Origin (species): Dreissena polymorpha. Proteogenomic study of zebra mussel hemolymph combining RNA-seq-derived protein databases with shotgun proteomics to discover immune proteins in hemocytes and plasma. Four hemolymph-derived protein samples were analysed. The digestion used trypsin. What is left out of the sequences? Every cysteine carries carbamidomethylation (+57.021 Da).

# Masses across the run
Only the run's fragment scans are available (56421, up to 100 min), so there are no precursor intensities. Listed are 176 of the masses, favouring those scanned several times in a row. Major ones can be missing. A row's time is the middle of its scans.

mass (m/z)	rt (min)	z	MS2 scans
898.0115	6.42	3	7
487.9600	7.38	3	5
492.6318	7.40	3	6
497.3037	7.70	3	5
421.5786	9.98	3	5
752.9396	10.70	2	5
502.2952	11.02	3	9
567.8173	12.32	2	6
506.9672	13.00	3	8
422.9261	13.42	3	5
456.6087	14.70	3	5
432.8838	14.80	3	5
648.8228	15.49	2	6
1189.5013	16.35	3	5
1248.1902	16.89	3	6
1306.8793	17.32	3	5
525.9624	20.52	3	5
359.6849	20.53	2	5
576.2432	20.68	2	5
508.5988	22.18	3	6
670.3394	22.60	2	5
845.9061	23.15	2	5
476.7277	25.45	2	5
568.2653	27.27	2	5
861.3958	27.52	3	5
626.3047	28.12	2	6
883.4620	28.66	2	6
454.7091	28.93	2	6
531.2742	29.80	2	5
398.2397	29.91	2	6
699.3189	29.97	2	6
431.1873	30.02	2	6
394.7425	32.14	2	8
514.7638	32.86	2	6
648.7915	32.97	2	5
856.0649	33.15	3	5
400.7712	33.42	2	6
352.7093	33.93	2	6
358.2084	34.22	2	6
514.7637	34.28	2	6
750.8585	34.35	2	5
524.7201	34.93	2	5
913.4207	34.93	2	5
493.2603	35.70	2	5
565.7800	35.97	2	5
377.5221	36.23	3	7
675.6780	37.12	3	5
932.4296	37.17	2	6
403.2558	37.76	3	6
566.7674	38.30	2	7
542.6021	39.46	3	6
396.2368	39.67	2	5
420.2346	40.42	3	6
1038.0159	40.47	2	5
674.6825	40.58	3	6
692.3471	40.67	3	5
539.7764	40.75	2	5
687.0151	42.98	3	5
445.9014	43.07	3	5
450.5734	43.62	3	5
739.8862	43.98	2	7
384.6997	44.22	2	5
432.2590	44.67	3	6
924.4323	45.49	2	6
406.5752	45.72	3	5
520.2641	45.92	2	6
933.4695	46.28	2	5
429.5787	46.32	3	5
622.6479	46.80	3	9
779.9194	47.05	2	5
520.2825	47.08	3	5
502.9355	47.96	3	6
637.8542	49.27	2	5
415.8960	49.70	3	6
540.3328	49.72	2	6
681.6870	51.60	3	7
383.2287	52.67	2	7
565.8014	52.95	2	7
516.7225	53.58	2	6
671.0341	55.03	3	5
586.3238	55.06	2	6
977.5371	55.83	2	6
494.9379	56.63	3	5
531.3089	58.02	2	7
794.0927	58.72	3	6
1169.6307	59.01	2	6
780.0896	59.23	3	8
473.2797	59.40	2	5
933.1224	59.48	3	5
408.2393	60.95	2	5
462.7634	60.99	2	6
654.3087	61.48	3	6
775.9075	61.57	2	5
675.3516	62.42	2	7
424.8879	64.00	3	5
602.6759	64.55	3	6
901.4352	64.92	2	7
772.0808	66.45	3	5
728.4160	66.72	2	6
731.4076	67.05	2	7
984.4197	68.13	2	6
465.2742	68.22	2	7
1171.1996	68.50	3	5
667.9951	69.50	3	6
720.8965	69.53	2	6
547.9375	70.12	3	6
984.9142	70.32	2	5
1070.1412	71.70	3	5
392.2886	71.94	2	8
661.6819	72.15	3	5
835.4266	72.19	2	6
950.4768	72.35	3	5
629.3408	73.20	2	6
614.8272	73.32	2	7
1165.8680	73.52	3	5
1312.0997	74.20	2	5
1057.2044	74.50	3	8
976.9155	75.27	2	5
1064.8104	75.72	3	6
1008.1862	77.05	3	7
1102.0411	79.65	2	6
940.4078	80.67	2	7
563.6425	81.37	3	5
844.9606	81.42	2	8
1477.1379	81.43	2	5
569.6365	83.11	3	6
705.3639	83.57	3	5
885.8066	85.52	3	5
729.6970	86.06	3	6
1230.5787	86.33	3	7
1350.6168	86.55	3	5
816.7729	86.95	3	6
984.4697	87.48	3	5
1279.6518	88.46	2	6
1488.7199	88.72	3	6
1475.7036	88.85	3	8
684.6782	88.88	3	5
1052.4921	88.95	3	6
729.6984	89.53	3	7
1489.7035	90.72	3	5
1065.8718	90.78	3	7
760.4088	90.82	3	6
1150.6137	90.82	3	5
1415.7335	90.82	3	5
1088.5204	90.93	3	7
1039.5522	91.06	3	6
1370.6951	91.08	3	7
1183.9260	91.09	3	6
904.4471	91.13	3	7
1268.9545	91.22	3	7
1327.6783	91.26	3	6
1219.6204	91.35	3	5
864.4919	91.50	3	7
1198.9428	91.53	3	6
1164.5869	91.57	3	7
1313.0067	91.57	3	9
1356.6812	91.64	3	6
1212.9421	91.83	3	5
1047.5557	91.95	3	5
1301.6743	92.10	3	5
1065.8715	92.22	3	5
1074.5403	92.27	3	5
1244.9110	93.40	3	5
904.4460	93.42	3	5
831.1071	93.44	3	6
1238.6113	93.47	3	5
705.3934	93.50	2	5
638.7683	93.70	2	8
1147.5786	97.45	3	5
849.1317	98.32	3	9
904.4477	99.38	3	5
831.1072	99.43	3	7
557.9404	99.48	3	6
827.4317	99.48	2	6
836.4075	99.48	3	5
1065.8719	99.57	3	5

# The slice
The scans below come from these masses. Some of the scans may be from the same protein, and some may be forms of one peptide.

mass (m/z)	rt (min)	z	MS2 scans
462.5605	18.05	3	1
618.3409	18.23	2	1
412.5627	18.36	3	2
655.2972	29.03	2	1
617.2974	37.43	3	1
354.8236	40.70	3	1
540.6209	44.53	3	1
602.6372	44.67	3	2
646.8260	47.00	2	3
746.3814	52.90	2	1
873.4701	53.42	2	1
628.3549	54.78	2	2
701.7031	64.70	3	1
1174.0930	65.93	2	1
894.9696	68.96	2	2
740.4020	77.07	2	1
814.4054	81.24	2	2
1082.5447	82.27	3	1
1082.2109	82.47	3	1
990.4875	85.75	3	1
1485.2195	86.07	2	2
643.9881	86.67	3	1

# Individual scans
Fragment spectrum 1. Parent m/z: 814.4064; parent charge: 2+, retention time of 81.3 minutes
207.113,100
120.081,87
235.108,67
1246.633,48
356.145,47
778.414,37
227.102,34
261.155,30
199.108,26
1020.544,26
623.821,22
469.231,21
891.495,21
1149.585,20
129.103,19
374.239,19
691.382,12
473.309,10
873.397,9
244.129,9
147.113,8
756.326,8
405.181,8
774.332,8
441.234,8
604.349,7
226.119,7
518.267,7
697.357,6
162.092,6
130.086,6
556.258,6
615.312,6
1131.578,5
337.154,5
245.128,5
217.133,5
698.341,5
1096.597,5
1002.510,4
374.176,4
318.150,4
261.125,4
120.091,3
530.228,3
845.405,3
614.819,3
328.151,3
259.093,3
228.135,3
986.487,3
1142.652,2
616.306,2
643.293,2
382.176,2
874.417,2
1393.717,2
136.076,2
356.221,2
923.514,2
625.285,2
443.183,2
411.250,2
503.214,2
Fragment annotation: 147.113 y(1), 261.155 y(2), 374.239 y(3), 473.309 y(4), 604.349 y(5), 691.382 y(6), 778.414 y(7), 891.495 y(8), 1020.544 y(9), 1149.585 y(10), 1246.633 y(11), 623.821 y(11)^2+, 1393.717 y(12), 697.357 y(12)^2+, 235.108 b(2), 382.176 b(3), 129.103 y(1)-H2O, 130.086 y(1)-NH3, 244.129 y(2)-NH3, 1131.578 y(10)-H2O, 614.819 y(11)-H2O^2+, 615.312 y(11)-NH3^2+, 207.113 a(2), 199.108 int. PE-CO, 217.133 int. FP-CO, 227.102 int. PE, 228.135 int. LN, 245.128 int. FP, 259.093 int. EE, 318.150 int. SMV, 356.145 int. PEE, 405.181 int. SSMV, 469.231 int. PEEI, 503.214 int. FPEE, 556.258 int. PEEIS, 643.293 int. PEEISS, 120.081 imm F
Proposed peptide: SFFPEEISSMVLNK, high, 99%
From: Heat shock protein 70 (DPMN_076441, A0A9D3YM93)

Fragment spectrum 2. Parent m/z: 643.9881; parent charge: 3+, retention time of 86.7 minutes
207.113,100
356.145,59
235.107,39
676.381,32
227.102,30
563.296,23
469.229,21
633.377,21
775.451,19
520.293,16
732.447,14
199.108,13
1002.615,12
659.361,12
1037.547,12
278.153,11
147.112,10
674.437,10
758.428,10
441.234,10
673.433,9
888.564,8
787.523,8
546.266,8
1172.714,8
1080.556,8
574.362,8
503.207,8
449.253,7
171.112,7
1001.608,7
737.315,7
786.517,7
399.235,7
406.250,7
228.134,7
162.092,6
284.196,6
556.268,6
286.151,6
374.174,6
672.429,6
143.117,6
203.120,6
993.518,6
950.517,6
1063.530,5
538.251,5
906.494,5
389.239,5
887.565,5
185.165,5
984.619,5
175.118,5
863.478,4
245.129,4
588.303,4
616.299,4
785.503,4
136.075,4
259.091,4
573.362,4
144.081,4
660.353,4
Compared with scan 1, the neutral mass is about 302.14 Da heavier. Shared peaks include scan 1's b(2) and y(1). Moved by the same mass: scan 1's y(2) to 563.296 (y(4) here), y(3) to 676.381 (y(5) here), y(4) to 775.451 (y(6) here), y(5) to 906.494 (y(7) here), y(6) to 993.518 (y(8) here).
Fragment annotation: 147.112 y(1), 278.153 y(2), 449.253 y(3), 563.296 y(4), 676.381 y(5), 775.451 y(6), 906.494 y(7), 993.518 y(8), 1080.556 y(9), 235.107 b(2), 737.315 b(6), 546.266 y(4)-NH3, 659.361 y(5)-NH3, 758.428 y(6)-NH3, 1063.530 y(9)-NH3, 207.113 a(2), 199.108 int. PE-CO, 227.102 int. PE, 228.134 int. LN, 245.129 int. FP, 259.091 int. EE, 286.151 int. NK(carb), 356.145 int. PEE, 399.235 int. LNK(carb), 469.229 int. PEEI
Proposed peptide: SFFPEEISSMVLNK(carb)MK, fairly high, 90%
From: Heat shock protein 70 (DPMN_076441, A0A9D3YM93)

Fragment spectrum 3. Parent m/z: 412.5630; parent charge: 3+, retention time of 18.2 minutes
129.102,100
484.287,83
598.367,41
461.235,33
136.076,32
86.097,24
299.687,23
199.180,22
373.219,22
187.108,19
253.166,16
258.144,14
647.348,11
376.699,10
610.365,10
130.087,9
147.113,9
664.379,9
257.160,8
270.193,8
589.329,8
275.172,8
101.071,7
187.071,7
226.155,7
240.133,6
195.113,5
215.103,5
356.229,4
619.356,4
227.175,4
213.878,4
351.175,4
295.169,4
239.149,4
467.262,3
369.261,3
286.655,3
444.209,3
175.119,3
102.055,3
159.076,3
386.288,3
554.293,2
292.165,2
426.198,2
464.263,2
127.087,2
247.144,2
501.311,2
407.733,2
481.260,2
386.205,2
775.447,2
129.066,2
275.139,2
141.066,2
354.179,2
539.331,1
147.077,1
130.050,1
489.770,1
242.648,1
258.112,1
Fragment annotation: 147.113 y(1), 275.172 y(2), 461.235 y(4), 589.329 y(5), 295.169 y(5)^2+, 376.699 y(6)^2+, 270.193 b(2), 369.261 b(3), 484.287 b(4), 242.648 b(4)^2+, 647.348 b(5), 775.447 b(6), 481.260 b(8)^2+, 129.102 y(1)-H2O, 130.087 y(1)-NH3, 257.160 y(2)-H2O, 258.144 y(2)-NH3, 386.205 y(3)-H2O, 444.209 y(4)-NH3, 286.655 y(5)-NH3^2+, 253.166 b(2)-NH3, 127.087 b(2)-NH3^2+, 467.262 b(4)-NH3, 407.733 b(7)-H2O^2+, 619.356 a(5), 159.076 int. GE-CO, 187.071 int. GE, 187.108 int. VD-CO, 215.103 int. VD, 292.165 int. YK, 86.097 imm L/I, 101.071 imm Q, 102.055 imm E, 136.076 imm Y
Proposed peptide: LRVDYKGEQK, high, 99%
From: Heat shock protein 70 (DPMN_076441, A0A9D3YM93)

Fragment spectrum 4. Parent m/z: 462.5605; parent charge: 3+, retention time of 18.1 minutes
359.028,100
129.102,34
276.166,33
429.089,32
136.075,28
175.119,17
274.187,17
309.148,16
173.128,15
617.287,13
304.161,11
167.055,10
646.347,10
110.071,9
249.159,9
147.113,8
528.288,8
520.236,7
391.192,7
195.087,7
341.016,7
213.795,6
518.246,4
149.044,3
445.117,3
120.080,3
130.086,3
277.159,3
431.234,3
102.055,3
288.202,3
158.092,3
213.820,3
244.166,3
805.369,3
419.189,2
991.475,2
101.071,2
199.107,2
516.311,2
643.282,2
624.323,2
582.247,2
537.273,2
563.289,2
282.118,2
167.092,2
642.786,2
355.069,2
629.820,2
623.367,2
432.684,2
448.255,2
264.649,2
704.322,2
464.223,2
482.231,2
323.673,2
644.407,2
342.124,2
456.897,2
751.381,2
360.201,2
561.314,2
Fragment annotation: 175.119 y(1), 276.166 y(2), 391.192 y(3), 520.236 y(4), 617.287 y(5), 309.148 y(5)^2+, 704.322 y(6), 805.369 y(7), 991.475 y(9), 482.231 b(5), 158.092 y(1)-NH3, 464.223 b(5)-H2O, 563.289 b(6)-H2O, 751.381 b(8)-H2O, 173.128 a(2), 282.118 int. GHS, 102.055 imm E, 110.071 imm H
Proposed peptide: TVGHSVTSPEDTR, high, 99%
From: Phosphomannomutase (DPMN_181014, A0A9D4I3B1)

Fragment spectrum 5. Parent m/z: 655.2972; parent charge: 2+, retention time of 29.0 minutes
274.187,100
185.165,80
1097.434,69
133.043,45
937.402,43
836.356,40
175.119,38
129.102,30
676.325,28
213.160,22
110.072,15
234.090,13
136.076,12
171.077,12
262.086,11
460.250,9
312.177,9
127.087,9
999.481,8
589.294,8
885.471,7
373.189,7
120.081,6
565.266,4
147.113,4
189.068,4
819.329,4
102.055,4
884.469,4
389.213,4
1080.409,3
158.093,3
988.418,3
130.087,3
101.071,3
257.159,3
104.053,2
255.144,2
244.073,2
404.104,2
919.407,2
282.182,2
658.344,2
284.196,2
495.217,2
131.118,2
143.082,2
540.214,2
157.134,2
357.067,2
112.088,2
Fragment annotation: 175.119 y(1), 274.187 y(2), 389.213 y(3), 460.250 y(4), 589.294 y(5), 676.325 y(6), 836.356 y(7), 937.402 y(8), 1097.434 y(9), 213.160 b(2), 373.189 b(3), 158.093 y(1)-NH3, 257.159 y(2)-NH3, 819.329 y(7)-NH3, 1080.409 y(9)-NH3, 540.214 y(9)-H2O^2+, 185.165 a(2), 234.090 int. CT-CO, 244.073 int. CT-H2O, 262.086 int. CT, 102.055 imm E, 112.088 imm R-NH3, 133.043 imm C(cam)
Proposed peptide: VICTCSEADVR, high, 99%
From: Phosphofurin acidic cluster sorting protein 2 (DPMN_088448, A0A9D4QWE5)

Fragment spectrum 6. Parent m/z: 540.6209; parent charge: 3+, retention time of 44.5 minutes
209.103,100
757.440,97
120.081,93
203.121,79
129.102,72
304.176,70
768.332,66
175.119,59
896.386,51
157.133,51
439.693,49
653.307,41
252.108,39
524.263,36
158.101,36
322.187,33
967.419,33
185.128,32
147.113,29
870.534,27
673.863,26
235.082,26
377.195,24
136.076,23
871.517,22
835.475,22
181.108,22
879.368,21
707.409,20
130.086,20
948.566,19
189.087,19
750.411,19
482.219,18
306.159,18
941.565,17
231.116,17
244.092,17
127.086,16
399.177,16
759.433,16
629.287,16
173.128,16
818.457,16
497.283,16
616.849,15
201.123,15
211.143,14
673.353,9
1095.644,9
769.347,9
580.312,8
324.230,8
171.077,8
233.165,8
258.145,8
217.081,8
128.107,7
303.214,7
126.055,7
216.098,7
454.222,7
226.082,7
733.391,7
Fragment annotation: none
Proposed peptide: no reliable match

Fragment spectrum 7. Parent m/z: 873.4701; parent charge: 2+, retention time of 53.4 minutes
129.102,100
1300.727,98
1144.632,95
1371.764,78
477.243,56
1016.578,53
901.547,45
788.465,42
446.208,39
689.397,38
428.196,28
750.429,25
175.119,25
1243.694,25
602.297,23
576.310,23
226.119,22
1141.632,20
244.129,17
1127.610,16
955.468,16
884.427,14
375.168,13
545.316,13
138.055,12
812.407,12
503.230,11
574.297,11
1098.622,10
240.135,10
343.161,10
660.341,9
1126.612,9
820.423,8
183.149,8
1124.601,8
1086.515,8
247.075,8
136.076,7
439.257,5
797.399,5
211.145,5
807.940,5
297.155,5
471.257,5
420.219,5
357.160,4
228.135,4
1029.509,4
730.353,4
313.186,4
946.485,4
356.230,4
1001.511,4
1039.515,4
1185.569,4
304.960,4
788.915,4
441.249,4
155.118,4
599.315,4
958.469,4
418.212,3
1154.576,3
Fragment annotation: 175.119 y(1), 420.219 y(4), 477.243 y(5), 576.310 y(6), 689.397 y(7), 788.465 y(8), 901.547 y(9), 1016.578 y(10), 1144.632 y(11), 1243.694 y(12), 1300.727 y(13), 1371.764 y(14), 750.429 y(15)^2+, 807.940 y(16)^2+, 247.075 b(2), 375.168 b(3), 446.208 b(4), 503.230 b(5), 602.297 b(6), 730.353 b(7), 958.469 b(9), 1126.612 y(11)-H2O, 1127.610 y(11)-NH3, 357.160 b(3)-H2O, 428.196 b(4)-H2O, 1039.515 b(10)-H2O, 418.212 a(4), 228.135 int. VQ, 244.129 int. DK, 343.161 int. VQD, 356.230 int. KAGV
Proposed peptide: MDKAGVQDIVLVGGSTR, fairly high, 90%
From: Heat shock protein 70 (DPMN_076441, A0A9D3YM93)

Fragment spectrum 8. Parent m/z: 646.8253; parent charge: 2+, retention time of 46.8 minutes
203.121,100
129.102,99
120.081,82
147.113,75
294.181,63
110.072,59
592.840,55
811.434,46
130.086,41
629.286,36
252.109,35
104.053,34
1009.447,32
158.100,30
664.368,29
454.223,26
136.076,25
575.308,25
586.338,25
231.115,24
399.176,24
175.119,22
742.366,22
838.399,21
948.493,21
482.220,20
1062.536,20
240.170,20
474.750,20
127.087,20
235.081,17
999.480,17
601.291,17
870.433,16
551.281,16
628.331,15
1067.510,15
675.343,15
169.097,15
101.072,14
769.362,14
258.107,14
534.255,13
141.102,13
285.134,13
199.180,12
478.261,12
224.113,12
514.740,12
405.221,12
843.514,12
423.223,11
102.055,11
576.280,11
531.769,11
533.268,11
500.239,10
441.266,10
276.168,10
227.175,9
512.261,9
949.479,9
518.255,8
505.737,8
Fragment annotation: 147.113 y(1), 294.181 y(2), 423.223 y(3), 551.281 y(4), 664.368 y(5), 811.434 y(6), 948.493 y(7), 474.750 y(7)^2+, 1062.536 y(8), 531.769 y(8)^2+, 231.115 b(2), 482.220 b(4), 629.286 b(5), 742.366 b(6), 870.433 b(7), 999.480 b(8), 500.239 b(8)^2+, 129.102 y(1)-H2O, 130.086 y(1)-NH3, 276.168 y(2)-H2O, 533.268 y(4)-H2O, 534.255 y(4)-NH3, 203.121 a(2), 454.223 a(4), 601.291 a(5), 224.113 int. NH-CO, 252.109 int. NH, 258.107 int. QE, 285.134 int. HF, 399.176 int. NHF, 512.261 int. NHFI, 101.072 imm Q, 102.055 imm E, 104.053 imm M, 110.072 imm H, 120.081 imm F
Proposed peptide: MVNHFIQEFK, high, 99%
From: Heat shock protein 70 (DPMN_076441, A0A9D3YM93)

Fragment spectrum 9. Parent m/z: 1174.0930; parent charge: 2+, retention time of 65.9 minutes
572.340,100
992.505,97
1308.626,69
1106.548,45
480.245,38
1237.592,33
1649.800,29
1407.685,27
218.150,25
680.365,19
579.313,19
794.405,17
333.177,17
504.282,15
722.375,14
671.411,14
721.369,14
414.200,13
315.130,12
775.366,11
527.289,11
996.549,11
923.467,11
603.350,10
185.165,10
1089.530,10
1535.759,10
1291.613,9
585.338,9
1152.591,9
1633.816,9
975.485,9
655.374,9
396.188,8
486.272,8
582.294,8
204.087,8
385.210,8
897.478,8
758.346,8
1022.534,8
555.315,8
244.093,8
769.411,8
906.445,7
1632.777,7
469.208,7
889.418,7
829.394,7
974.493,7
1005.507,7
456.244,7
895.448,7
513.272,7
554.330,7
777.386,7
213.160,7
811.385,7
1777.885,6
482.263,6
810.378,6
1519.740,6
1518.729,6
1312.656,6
Fragment annotation: none
Proposed peptide: no peptide assigned

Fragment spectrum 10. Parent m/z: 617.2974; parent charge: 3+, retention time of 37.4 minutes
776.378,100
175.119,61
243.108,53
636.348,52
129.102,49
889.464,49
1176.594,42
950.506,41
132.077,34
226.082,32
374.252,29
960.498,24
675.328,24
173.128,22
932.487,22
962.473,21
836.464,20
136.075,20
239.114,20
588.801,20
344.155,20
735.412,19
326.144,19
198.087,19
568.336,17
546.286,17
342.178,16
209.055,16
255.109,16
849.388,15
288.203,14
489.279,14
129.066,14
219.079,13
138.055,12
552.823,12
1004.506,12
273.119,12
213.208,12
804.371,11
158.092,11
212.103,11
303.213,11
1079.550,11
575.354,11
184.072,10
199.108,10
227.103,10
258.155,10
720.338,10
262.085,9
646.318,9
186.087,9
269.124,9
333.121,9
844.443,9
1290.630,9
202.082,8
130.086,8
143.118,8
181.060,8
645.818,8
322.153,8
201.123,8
Fragment annotation: 175.119 y(1), 303.213 y(2), 374.252 y(3), 489.279 y(4), 636.348 y(5), 735.412 y(6), 836.464 y(7), 950.506 y(8), 1079.550 y(9), 1176.594 y(10), 588.801 y(10)^2+, 1290.630 y(11), 645.818 y(11)^2+, 243.108 b(2), 342.178 b(3), 158.092 y(1)-NH3, 932.487 y(8)-H2O, 226.082 b(2)-NH3, 333.121 int. AM(ox)N, 646.318 y(11)^2+ iso1
Proposed peptide: NQVAM(ox)NPT(fo)NTVFDAKR, fairly high, 90%
From: Heat shock protein 70 (DPMN_076441, A0A9D3YM93)

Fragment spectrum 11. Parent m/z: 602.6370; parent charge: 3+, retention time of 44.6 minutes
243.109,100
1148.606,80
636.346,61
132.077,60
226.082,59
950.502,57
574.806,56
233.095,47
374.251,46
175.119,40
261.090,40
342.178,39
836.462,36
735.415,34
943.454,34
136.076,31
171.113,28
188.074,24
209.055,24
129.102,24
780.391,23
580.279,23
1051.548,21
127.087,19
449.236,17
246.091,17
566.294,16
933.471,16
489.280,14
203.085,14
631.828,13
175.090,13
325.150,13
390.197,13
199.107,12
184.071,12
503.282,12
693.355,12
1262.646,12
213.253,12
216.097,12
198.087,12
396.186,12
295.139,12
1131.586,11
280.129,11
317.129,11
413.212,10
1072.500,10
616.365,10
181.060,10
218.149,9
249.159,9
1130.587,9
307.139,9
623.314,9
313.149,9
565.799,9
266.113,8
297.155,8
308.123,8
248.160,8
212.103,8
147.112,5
Relative to scan 10, this peptide measures about 43.98 Da lighter. Shared peaks include that scan's b(3), y(1), y(3), y(4), y(5), y(6), y(7) and y(8).
Fragment annotation: 175.119 y(1), 374.251 y(3), 489.280 y(4), 636.346 y(5), 735.415 y(6), 836.462 y(7), 950.502 y(8), 1051.548 y(9), 1148.606 y(10), 574.806 y(10)^2+, 1262.646 y(11), 631.828 y(11)^2+, 243.109 b(2), 342.178 b(3), 413.212 b(4), 933.471 y(8)-NH3, 1130.587 y(10)-H2O, 1131.586 y(10)-NH3, 565.799 y(10)-H2O^2+, 566.294 y(10)-NH3^2+, 623.314 y(11)-NH3^2+, 226.082 b(2)-NH3, 325.150 b(3)-NH3, 396.186 b(4)-NH3, 171.113 int. VA, 175.090 int. AM-CO, 198.087 int. TN-H2O, 199.107 int. PT, 203.085 int. AM, 212.103 int. NP, 216.097 int. TN, 246.091 int. MN, 295.139 int. NPT-H2O, 313.149 int. NPT, 317.129 int. AMN
Proposed peptide: NQVAMNPTNTVFDAKR, high, 99%
From: Heat shock protein 70 (DPMN_076441, A0A9D3YM93)

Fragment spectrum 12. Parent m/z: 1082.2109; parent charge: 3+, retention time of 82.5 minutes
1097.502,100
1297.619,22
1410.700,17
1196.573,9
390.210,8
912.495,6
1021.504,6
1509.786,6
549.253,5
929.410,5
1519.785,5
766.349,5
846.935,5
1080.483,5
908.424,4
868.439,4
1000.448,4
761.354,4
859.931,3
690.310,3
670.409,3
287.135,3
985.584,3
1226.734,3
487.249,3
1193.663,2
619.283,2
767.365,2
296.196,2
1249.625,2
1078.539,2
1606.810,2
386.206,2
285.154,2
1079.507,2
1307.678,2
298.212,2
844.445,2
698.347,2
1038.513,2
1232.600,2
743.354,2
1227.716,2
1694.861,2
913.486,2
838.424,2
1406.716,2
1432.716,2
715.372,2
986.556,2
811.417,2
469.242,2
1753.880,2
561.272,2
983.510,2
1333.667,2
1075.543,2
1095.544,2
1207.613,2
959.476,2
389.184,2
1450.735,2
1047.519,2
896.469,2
Fragment annotation: 390.210 y(3), 619.283 y(5), 766.349 y(6), 929.410 y(7), 1000.448 y(8), 1097.502 y(9), 549.253 y(9)^2+, 1196.573 y(10), 1297.619 y(11), 1410.700 y(12), 1509.786 y(13), 1694.861 y(15), 389.184 b(3), 561.272 b(5), 690.310 b(6), 761.354 b(7), 908.424 b(8), 1021.504 b(9), 1078.539 b(10), 1249.625 b(11), 868.439 b(16)^2+, 1079.507 y(9)-H2O, 1080.483 y(9)-NH3, 1075.543 y(19)-NH3^2+, 1232.600 b(11)-NH3, 1333.667 b(12)-NH3, 1432.716 b(13)-NH3, 859.931 b(16)-NH3^2+, 285.154 int. NAV, 287.135 int. TNA, 386.206 int. VTNA
Proposed peptide: MKETAEAFLGK(carb)TVTNAVITVPAYFNDSQR, fairly high, 90%
From: Heat shock protein 70 (DPMN_076441, A0A9D3YM93)

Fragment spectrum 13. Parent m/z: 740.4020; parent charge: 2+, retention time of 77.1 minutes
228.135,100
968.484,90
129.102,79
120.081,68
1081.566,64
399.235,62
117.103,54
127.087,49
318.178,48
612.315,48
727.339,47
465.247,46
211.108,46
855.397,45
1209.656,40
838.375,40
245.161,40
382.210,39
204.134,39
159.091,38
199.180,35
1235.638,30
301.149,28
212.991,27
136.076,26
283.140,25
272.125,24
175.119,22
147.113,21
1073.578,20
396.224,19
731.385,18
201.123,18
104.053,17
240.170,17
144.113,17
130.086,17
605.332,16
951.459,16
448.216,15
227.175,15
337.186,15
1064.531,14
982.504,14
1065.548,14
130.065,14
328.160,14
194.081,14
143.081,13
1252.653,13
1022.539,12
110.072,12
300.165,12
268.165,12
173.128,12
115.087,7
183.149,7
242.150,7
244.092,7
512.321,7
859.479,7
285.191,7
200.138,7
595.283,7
Fragment annotation: 147.113 y(1), 204.134 y(2), 318.178 y(3), 465.247 y(4), 612.315 y(5), 727.339 y(6), 855.397 y(7), 968.484 y(8), 1081.566 y(9), 228.135 b(2), 399.235 b(3), 512.321 b(4), 129.102 y(1)-H2O, 130.086 y(1)-NH3, 300.165 y(3)-H2O, 301.149 y(3)-NH3, 448.216 y(4)-NH3, 595.283 y(5)-NH3, 838.375 y(7)-NH3, 951.459 y(8)-NH3, 1064.531 y(9)-NH3, 1235.638 y(10)-NH3, 211.108 b(2)-NH3, 382.210 b(3)-NH3, 200.138 a(2), 199.180 int. LL-CO, 227.175 int. LL, 242.150 int. LQ, 244.092 int. QD, 285.191 int. K(carb)L, 120.081 imm F
Proposed peptide: VQK(carb)LLQDFFNGK, fairly high, 90%
From: Heat shock protein 70 (DPMN_076441, A0A9D3YM93)

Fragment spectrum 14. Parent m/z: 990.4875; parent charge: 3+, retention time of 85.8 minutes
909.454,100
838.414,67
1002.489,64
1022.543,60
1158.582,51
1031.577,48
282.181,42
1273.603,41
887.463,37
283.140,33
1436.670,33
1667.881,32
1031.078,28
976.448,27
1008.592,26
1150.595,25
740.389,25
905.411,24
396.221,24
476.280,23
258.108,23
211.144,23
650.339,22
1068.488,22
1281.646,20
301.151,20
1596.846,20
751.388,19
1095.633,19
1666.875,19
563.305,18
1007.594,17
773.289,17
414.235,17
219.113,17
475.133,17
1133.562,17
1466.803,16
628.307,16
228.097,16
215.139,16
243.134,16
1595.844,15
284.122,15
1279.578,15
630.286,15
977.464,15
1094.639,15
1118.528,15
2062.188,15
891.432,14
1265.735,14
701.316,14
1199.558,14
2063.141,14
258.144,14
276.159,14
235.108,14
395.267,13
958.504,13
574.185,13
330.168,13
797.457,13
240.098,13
Fragment annotation: 476.280 y(4), 740.389 y(6), 887.463 y(7), 1002.489 y(8), 1158.582 y(10), 1273.603 y(11), 1436.670 y(12), 215.139 b(2), 628.307 y(11)-H2O^2+, 283.140 int. TQA-H2O, 301.151 int. TQA, 330.168 int. SIE
Proposed peptide: TISSSTQASIELDSLYDGVDFYTSITR, low, 45%; or TLSSSTQASIEIDSLYDGVDFYTSITR, low, 45%
From: Heat shock protein 70 (DPMN_076441, A0A9D3YM93)

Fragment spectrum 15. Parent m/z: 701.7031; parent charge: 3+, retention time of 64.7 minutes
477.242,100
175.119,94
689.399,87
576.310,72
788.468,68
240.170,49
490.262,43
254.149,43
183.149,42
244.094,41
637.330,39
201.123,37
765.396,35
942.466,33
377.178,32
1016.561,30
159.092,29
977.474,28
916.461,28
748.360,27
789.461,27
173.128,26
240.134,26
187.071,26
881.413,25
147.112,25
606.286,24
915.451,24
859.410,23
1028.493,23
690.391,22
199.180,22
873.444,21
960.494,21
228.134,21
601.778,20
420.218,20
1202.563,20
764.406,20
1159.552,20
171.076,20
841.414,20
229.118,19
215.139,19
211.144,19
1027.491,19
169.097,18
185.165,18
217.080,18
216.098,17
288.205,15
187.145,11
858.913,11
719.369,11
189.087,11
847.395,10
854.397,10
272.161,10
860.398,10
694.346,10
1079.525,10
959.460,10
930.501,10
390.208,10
Compared with scan 7, the neutral mass is about 357.16 Da heavier. Shared peaks include that scan's y(1), y(4), y(5), y(6), y(7), y(8) and y(10). Moved by the same mass: scan 7's b(5) to 860.398 (b(8) here), b(6) to 959.460 (b(9) here).
Fragment annotation: 175.119 y(1), 420.218 y(4), 477.242 y(5), 576.310 y(6), 689.399 y(7), 788.468 y(8), 1016.561 y(10), 187.071 b(2), 860.398 b(8), 959.460 b(9), 1202.563 b(11), 601.778 b(11)^2+, 764.406 b(14)^2+, 228.134 int. AGV
Proposed peptide: DAKMDK(carb)AGVQDIVLVGGSTR, low, 55%; or DAK(carb)MDKAGVQDIVLVGGSTR, very low, 35%
From: Heat shock protein 70 (DPMN_076441, A0A9D3YM93)

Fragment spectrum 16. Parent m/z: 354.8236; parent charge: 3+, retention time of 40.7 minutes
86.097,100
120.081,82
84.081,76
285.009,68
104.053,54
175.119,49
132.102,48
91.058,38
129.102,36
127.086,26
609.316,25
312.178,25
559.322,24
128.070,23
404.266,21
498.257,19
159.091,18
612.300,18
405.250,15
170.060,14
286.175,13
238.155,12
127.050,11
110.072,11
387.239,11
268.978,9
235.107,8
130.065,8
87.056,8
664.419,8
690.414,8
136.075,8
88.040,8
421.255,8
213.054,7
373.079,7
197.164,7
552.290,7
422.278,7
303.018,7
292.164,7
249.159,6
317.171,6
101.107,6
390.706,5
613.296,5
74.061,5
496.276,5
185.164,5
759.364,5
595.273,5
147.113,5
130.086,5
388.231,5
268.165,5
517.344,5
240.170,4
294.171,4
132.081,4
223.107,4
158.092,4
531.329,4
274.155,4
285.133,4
Fragment annotation: 175.119 y(1), 312.178 y(2), 498.257 y(3), 612.300 y(4), 759.364 y(5), 158.092 y(1)-NH3, 595.273 y(4)-NH3, 87.056 imm N, 88.040 imm D, 104.053 imm M, 110.072 imm H, 120.081 imm F, 159.091 imm W
Proposed peptide: MGDFNWHR, high, 99%
From: Laminin G domain-containing protein (DPMN_051844, A0A9D4CIK3)

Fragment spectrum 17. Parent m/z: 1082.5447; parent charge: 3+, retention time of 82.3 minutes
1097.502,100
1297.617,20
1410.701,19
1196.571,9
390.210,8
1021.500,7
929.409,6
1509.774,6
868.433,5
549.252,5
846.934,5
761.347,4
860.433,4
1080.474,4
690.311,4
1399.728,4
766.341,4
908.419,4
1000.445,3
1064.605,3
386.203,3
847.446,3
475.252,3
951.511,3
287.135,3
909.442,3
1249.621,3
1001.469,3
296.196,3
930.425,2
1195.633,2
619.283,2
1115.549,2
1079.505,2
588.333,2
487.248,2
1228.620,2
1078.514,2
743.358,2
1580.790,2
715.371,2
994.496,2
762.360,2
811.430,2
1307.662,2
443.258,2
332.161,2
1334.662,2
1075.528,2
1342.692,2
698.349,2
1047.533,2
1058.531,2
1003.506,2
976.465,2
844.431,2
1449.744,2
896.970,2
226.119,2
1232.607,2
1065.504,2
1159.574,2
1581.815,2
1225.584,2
Fragment annotation: none
Proposed peptide: unidentified

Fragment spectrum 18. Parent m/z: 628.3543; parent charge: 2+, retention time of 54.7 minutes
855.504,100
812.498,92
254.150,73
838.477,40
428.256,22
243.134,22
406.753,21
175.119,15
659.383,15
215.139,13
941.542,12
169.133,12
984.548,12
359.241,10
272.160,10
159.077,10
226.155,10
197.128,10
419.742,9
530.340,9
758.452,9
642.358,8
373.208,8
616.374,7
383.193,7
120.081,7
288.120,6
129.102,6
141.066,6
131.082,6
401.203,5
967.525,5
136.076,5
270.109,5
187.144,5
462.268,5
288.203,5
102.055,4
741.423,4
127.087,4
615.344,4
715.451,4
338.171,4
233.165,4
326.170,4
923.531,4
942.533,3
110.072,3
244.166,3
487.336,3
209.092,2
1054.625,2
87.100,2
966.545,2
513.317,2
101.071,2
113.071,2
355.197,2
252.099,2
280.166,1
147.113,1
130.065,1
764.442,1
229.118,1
Fragment annotation: 175.119 y(1), 288.203 y(2), 359.241 y(3), 530.340 y(4), 659.383 y(5), 758.452 y(6), 855.504 y(7), 428.256 y(7)^2+, 984.548 y(8), 159.077 b(2), 272.160 b(3), 401.203 b(4), 513.317 y(4)-NH3, 642.358 y(5)-NH3, 741.423 y(6)-NH3, 838.477 y(7)-NH3, 419.742 y(7)-NH3^2+, 966.545 y(8)-H2O, 967.525 y(8)-NH3, 141.066 b(2)-H2O, 254.150 b(3)-H2O, 383.193 b(4)-H2O, 131.082 a(2), 244.166 a(3), 373.208 a(4), 169.133 int. PV-CO, 187.144 int. TL-CO, 197.128 int. PV, 215.139 int. TL, 229.118 int. VE, 243.134 int. LE, 326.170 int. EPV, 102.055 imm E
Proposed peptide: GTLEPVEK(carb)ALR, fairly high, 90%
From: Heat shock protein 70 (DPMN_076441, A0A9D3YM93)

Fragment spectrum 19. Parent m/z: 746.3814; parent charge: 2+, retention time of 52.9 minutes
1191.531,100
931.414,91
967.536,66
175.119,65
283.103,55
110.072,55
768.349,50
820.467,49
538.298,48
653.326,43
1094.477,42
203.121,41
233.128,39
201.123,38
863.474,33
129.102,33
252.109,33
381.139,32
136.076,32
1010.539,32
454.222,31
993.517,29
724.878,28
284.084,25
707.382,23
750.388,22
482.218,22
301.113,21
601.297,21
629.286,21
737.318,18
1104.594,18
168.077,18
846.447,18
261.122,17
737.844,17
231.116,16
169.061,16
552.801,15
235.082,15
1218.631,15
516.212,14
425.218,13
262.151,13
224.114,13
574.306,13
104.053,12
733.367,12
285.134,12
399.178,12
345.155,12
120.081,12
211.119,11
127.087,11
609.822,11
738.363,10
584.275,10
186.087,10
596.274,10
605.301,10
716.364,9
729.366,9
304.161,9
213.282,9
Relative to scan 8, the neutral mass is about 199.11 Da heavier. Recurring here: scan 8's b(2), b(4) and b(5). Moved by the same mass, divided by the ion's charge: that scan's y(4) to 750.388 (y(5) here), y(5) to 863.474 (y(6) here), y(6) to 1010.539 (y(7) here), y(7)^2+ to 574.306 (y(8)^2+ here).
Fragment annotation: 175.119 y(1), 750.388 y(5), 863.474 y(6), 1010.539 y(7), 574.306 y(8)^2+, 231.116 b(2), 345.155 b(3), 482.218 b(4), 629.286 b(5), 605.301 y(4)-NH3, 733.367 y(5)-NH3, 846.447 y(6)-NH3, 993.517 y(7)-NH3, 203.121 a(2), 454.222 a(4), 399.178 int. NHF, 104.053 imm M, 110.072 imm H, 120.081 imm F
Proposed peptide: MVNHFIQEFK(carb)R, medium, 80%
From: Heat shock protein 70 (DPMN_076441, A0A9D3YM93), if the peptide is right

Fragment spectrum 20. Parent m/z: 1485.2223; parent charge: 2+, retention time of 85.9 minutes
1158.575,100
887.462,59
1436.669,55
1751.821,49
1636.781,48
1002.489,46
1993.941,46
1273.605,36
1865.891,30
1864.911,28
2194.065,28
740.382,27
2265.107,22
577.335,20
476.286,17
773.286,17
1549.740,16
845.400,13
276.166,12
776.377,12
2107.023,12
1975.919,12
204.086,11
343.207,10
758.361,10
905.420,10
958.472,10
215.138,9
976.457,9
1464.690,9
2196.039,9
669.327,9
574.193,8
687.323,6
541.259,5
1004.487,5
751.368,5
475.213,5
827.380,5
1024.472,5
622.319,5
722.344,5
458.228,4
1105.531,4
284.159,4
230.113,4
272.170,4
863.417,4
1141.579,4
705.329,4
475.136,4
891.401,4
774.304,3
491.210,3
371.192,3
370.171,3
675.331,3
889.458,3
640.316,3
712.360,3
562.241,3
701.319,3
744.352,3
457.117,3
Fragment annotation: 276.166 y(2), 476.286 y(4), 577.335 y(5), 740.382 y(6), 887.462 y(7), 1002.489 y(8), 1158.575 y(10), 1273.605 y(11), 1436.669 y(12), 1549.740 y(13), 1636.781 y(14), 1751.821 y(15), 1864.911 y(16), 1993.941 y(17), 2107.023 y(18), 2194.065 y(19), 2265.107 y(20), 215.138 b(2), 705.329 b(7), 776.377 b(8), 863.417 b(9), 1105.531 b(11), 1975.919 y(17)-H2O, 284.159 b(3)-H2O, 371.192 b(4)-H2O, 458.228 b(5)-H2O, 687.323 b(7)-H2O, 758.361 b(8)-H2O, 845.400 b(9)-H2O, 958.472 b(10)-H2O, 230.113 int. TQ
Proposed peptide: TISSSTQASIELDSLYDGVDFYTSITR, low, 50%; or TLSSSTQASIEIDSLYDGVDFYTSITR, low, 50%
From: Heat shock protein 70 (DPMN_076441, A0A9D3YM93)

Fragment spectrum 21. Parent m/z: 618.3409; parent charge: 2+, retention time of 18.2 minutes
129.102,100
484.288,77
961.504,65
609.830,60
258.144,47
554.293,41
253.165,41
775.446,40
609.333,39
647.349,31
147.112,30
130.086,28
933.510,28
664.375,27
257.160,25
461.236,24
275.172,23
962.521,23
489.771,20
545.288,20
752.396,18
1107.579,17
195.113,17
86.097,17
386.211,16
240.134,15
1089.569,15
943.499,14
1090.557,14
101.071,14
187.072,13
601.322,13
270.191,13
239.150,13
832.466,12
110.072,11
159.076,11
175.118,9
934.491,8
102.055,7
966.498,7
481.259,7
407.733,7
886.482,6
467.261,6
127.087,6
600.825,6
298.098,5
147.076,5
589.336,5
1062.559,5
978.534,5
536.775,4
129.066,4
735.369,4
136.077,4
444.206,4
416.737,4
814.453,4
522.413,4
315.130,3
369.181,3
Same neutral mass as scan 3, in a different charge state and at about the same time. Recurring here: scan 3's b(4), b(5), b(6), b(8)^2+, y(1), y(2), y(4) and y(5).
Fragment annotation: 147.112 y(1), 275.172 y(2), 461.236 y(4), 589.336 y(5), 752.396 y(6), 966.498 y(8), 270.191 b(2), 484.288 b(4), 647.349 b(5), 775.446 b(6), 832.466 b(7), 416.737 b(7)^2+, 961.504 b(8), 481.259 b(8)^2+, 1089.569 b(9), 545.288 b(9)^2+, 129.102 y(1)-H2O, 130.086 y(1)-NH3, 257.160 y(2)-H2O, 258.144 y(2)-NH3, 444.206 y(4)-NH3, 735.369 y(6)-NH3, 253.165 b(2)-NH3, 467.261 b(4)-NH3, 814.453 b(7)-H2O, 407.733 b(7)-H2O^2+, 943.499 b(8)-H2O, 536.775 b(9)-NH3^2+, 933.510 a(8), 609.333 p-H2O^2+, 609.830 p-NH3^2+, 159.076 int. GE-CO, 187.072 int. GE, 315.130 int. GEQ, 86.097 imm L/I, 101.071 imm Q, 102.055 imm E, 136.077 imm Y
Proposed peptide: LRVDYKGEQK, high, 99%
From: Heat shock protein 70 (DPMN_076441, A0A9D3YM93)

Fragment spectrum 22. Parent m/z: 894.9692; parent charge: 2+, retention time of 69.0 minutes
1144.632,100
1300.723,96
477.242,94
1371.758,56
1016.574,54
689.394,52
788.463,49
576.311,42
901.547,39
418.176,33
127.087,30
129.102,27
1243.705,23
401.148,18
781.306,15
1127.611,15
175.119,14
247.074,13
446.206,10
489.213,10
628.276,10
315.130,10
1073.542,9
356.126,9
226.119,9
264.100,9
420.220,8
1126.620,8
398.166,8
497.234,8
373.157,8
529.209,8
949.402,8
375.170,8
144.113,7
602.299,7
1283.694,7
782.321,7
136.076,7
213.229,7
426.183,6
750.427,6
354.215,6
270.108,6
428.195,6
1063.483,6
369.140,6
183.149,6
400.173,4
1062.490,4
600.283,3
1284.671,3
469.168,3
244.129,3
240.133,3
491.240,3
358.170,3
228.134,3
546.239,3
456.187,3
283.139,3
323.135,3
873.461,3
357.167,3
Against scan 7, the neutral mass is about 43.00 Da heavier. Recurring here: that scan's y(7), y(8), y(9), y(10), y(11), y(12), y(13) and y(14). Shifted by that mass: that scan's b(3) to 418.176, b(4) to 489.213, b(5) to 546.239.
Fragment annotation: 175.119 y(1), 420.220 y(4), 477.242 y(5), 576.311 y(6), 689.394 y(7), 788.463 y(8), 901.547 y(9), 1016.574 y(10), 1144.632 y(11), 1243.705 y(12), 1300.723 y(13), 1371.758 y(14), 247.074 b(2), 418.176 b(3), 489.213 b(4), 546.239 b(5), 1126.620 y(11)-H2O, 1127.611 y(11)-NH3, 1283.694 y(13)-NH3, 401.148 b(3)-NH3, 529.209 b(5)-NH3, 628.276 b(6)-NH3, 228.134 int. VQ, 358.170 int. DK(carb)A
Proposed peptide: MDK(carb)AGVQDIVLVGGSTR, fairly high, 90%
From: Heat shock protein 70 (DPMN_076441, A0A9D3YM93)

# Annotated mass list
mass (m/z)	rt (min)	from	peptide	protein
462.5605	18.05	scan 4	TVGHSVTSPEDTR	Phosphomannomutase (A0A9D4I3B1)
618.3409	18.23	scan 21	LRVDYKGEQK	Heat shock protein 70 (A0A9D3YM93)
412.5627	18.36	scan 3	LRVDYKGEQK	Heat shock protein 70 (A0A9D3YM93)
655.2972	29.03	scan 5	VICTCSEADVR	Phosphofurin acidic cluster sorting protein 2 (A0A9D4QWE5)
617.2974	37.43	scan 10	NQVAM(ox)NPT(fo)NTVFDAKR	Heat shock protein 70 (A0A9D3YM93)
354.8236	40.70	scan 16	MGDFNWHR	Laminin G domain-containing protein (A0A9D4CIK3)
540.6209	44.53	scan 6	unknown	-
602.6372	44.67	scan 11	NQVAMNPTNTVFDAKR	Heat shock protein 70 (A0A9D3YM93)
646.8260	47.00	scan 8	MVNHFIQEFK	Heat shock protein 70 (A0A9D3YM93)
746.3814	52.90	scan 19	MVNHFIQEFK(carb)R (uncertain)	Heat shock protein 70 (A0A9D3YM93), if the peptide is right
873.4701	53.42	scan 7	MDKAGVQDIVLVGGSTR	Heat shock protein 70 (A0A9D3YM93)
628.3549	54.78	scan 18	GTLEPVEK(carb)ALR	Heat shock protein 70 (A0A9D3YM93)
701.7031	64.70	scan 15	DAKMDK(carb)AGVQDIVLVGGSTR (site uncertain)	Heat shock protein 70 (A0A9D3YM93)
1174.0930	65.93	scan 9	unknown	-
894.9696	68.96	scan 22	MDK(carb)AGVQDIVLVGGSTR	Heat shock protein 70 (A0A9D3YM93)
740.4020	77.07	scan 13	VQK(carb)LLQDFFNGK	Heat shock protein 70 (A0A9D3YM93)
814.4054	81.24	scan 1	SFFPEEISSMVLNK	Heat shock protein 70 (A0A9D3YM93)
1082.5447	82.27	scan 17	unknown	-
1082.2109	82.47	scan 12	MKETAEAFLGK(carb)TVTNAVITVPAYFNDSQR	Heat shock protein 70 (A0A9D3YM93)
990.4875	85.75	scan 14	TISSSTQASIELDSLYDGVDFYTSITR (I or L uncertain)	Heat shock protein 70 (A0A9D3YM93)
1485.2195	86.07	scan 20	TISSSTQASIELDSLYDGVDFYTSITR (I or L uncertain)	Heat shock protein 70 (A0A9D3YM93)
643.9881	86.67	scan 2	SFFPEEISSMVLNK(carb)MK	Heat shock protein 70 (A0A9D3YM93)

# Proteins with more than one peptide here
- Scans 1, 2, 3, 7, 8, 10, 11, 12, 13, 14, 15, 18, 20, 21 and 22: 11 peptides of Heat shock protein 70 (DPMN_076441, A0A9D3YM93). These scans cover residues 57-72, 103-155, 237-246, 273-299, 312-342 and 346-357 of its 445 residues. Scan 19 may belong here too.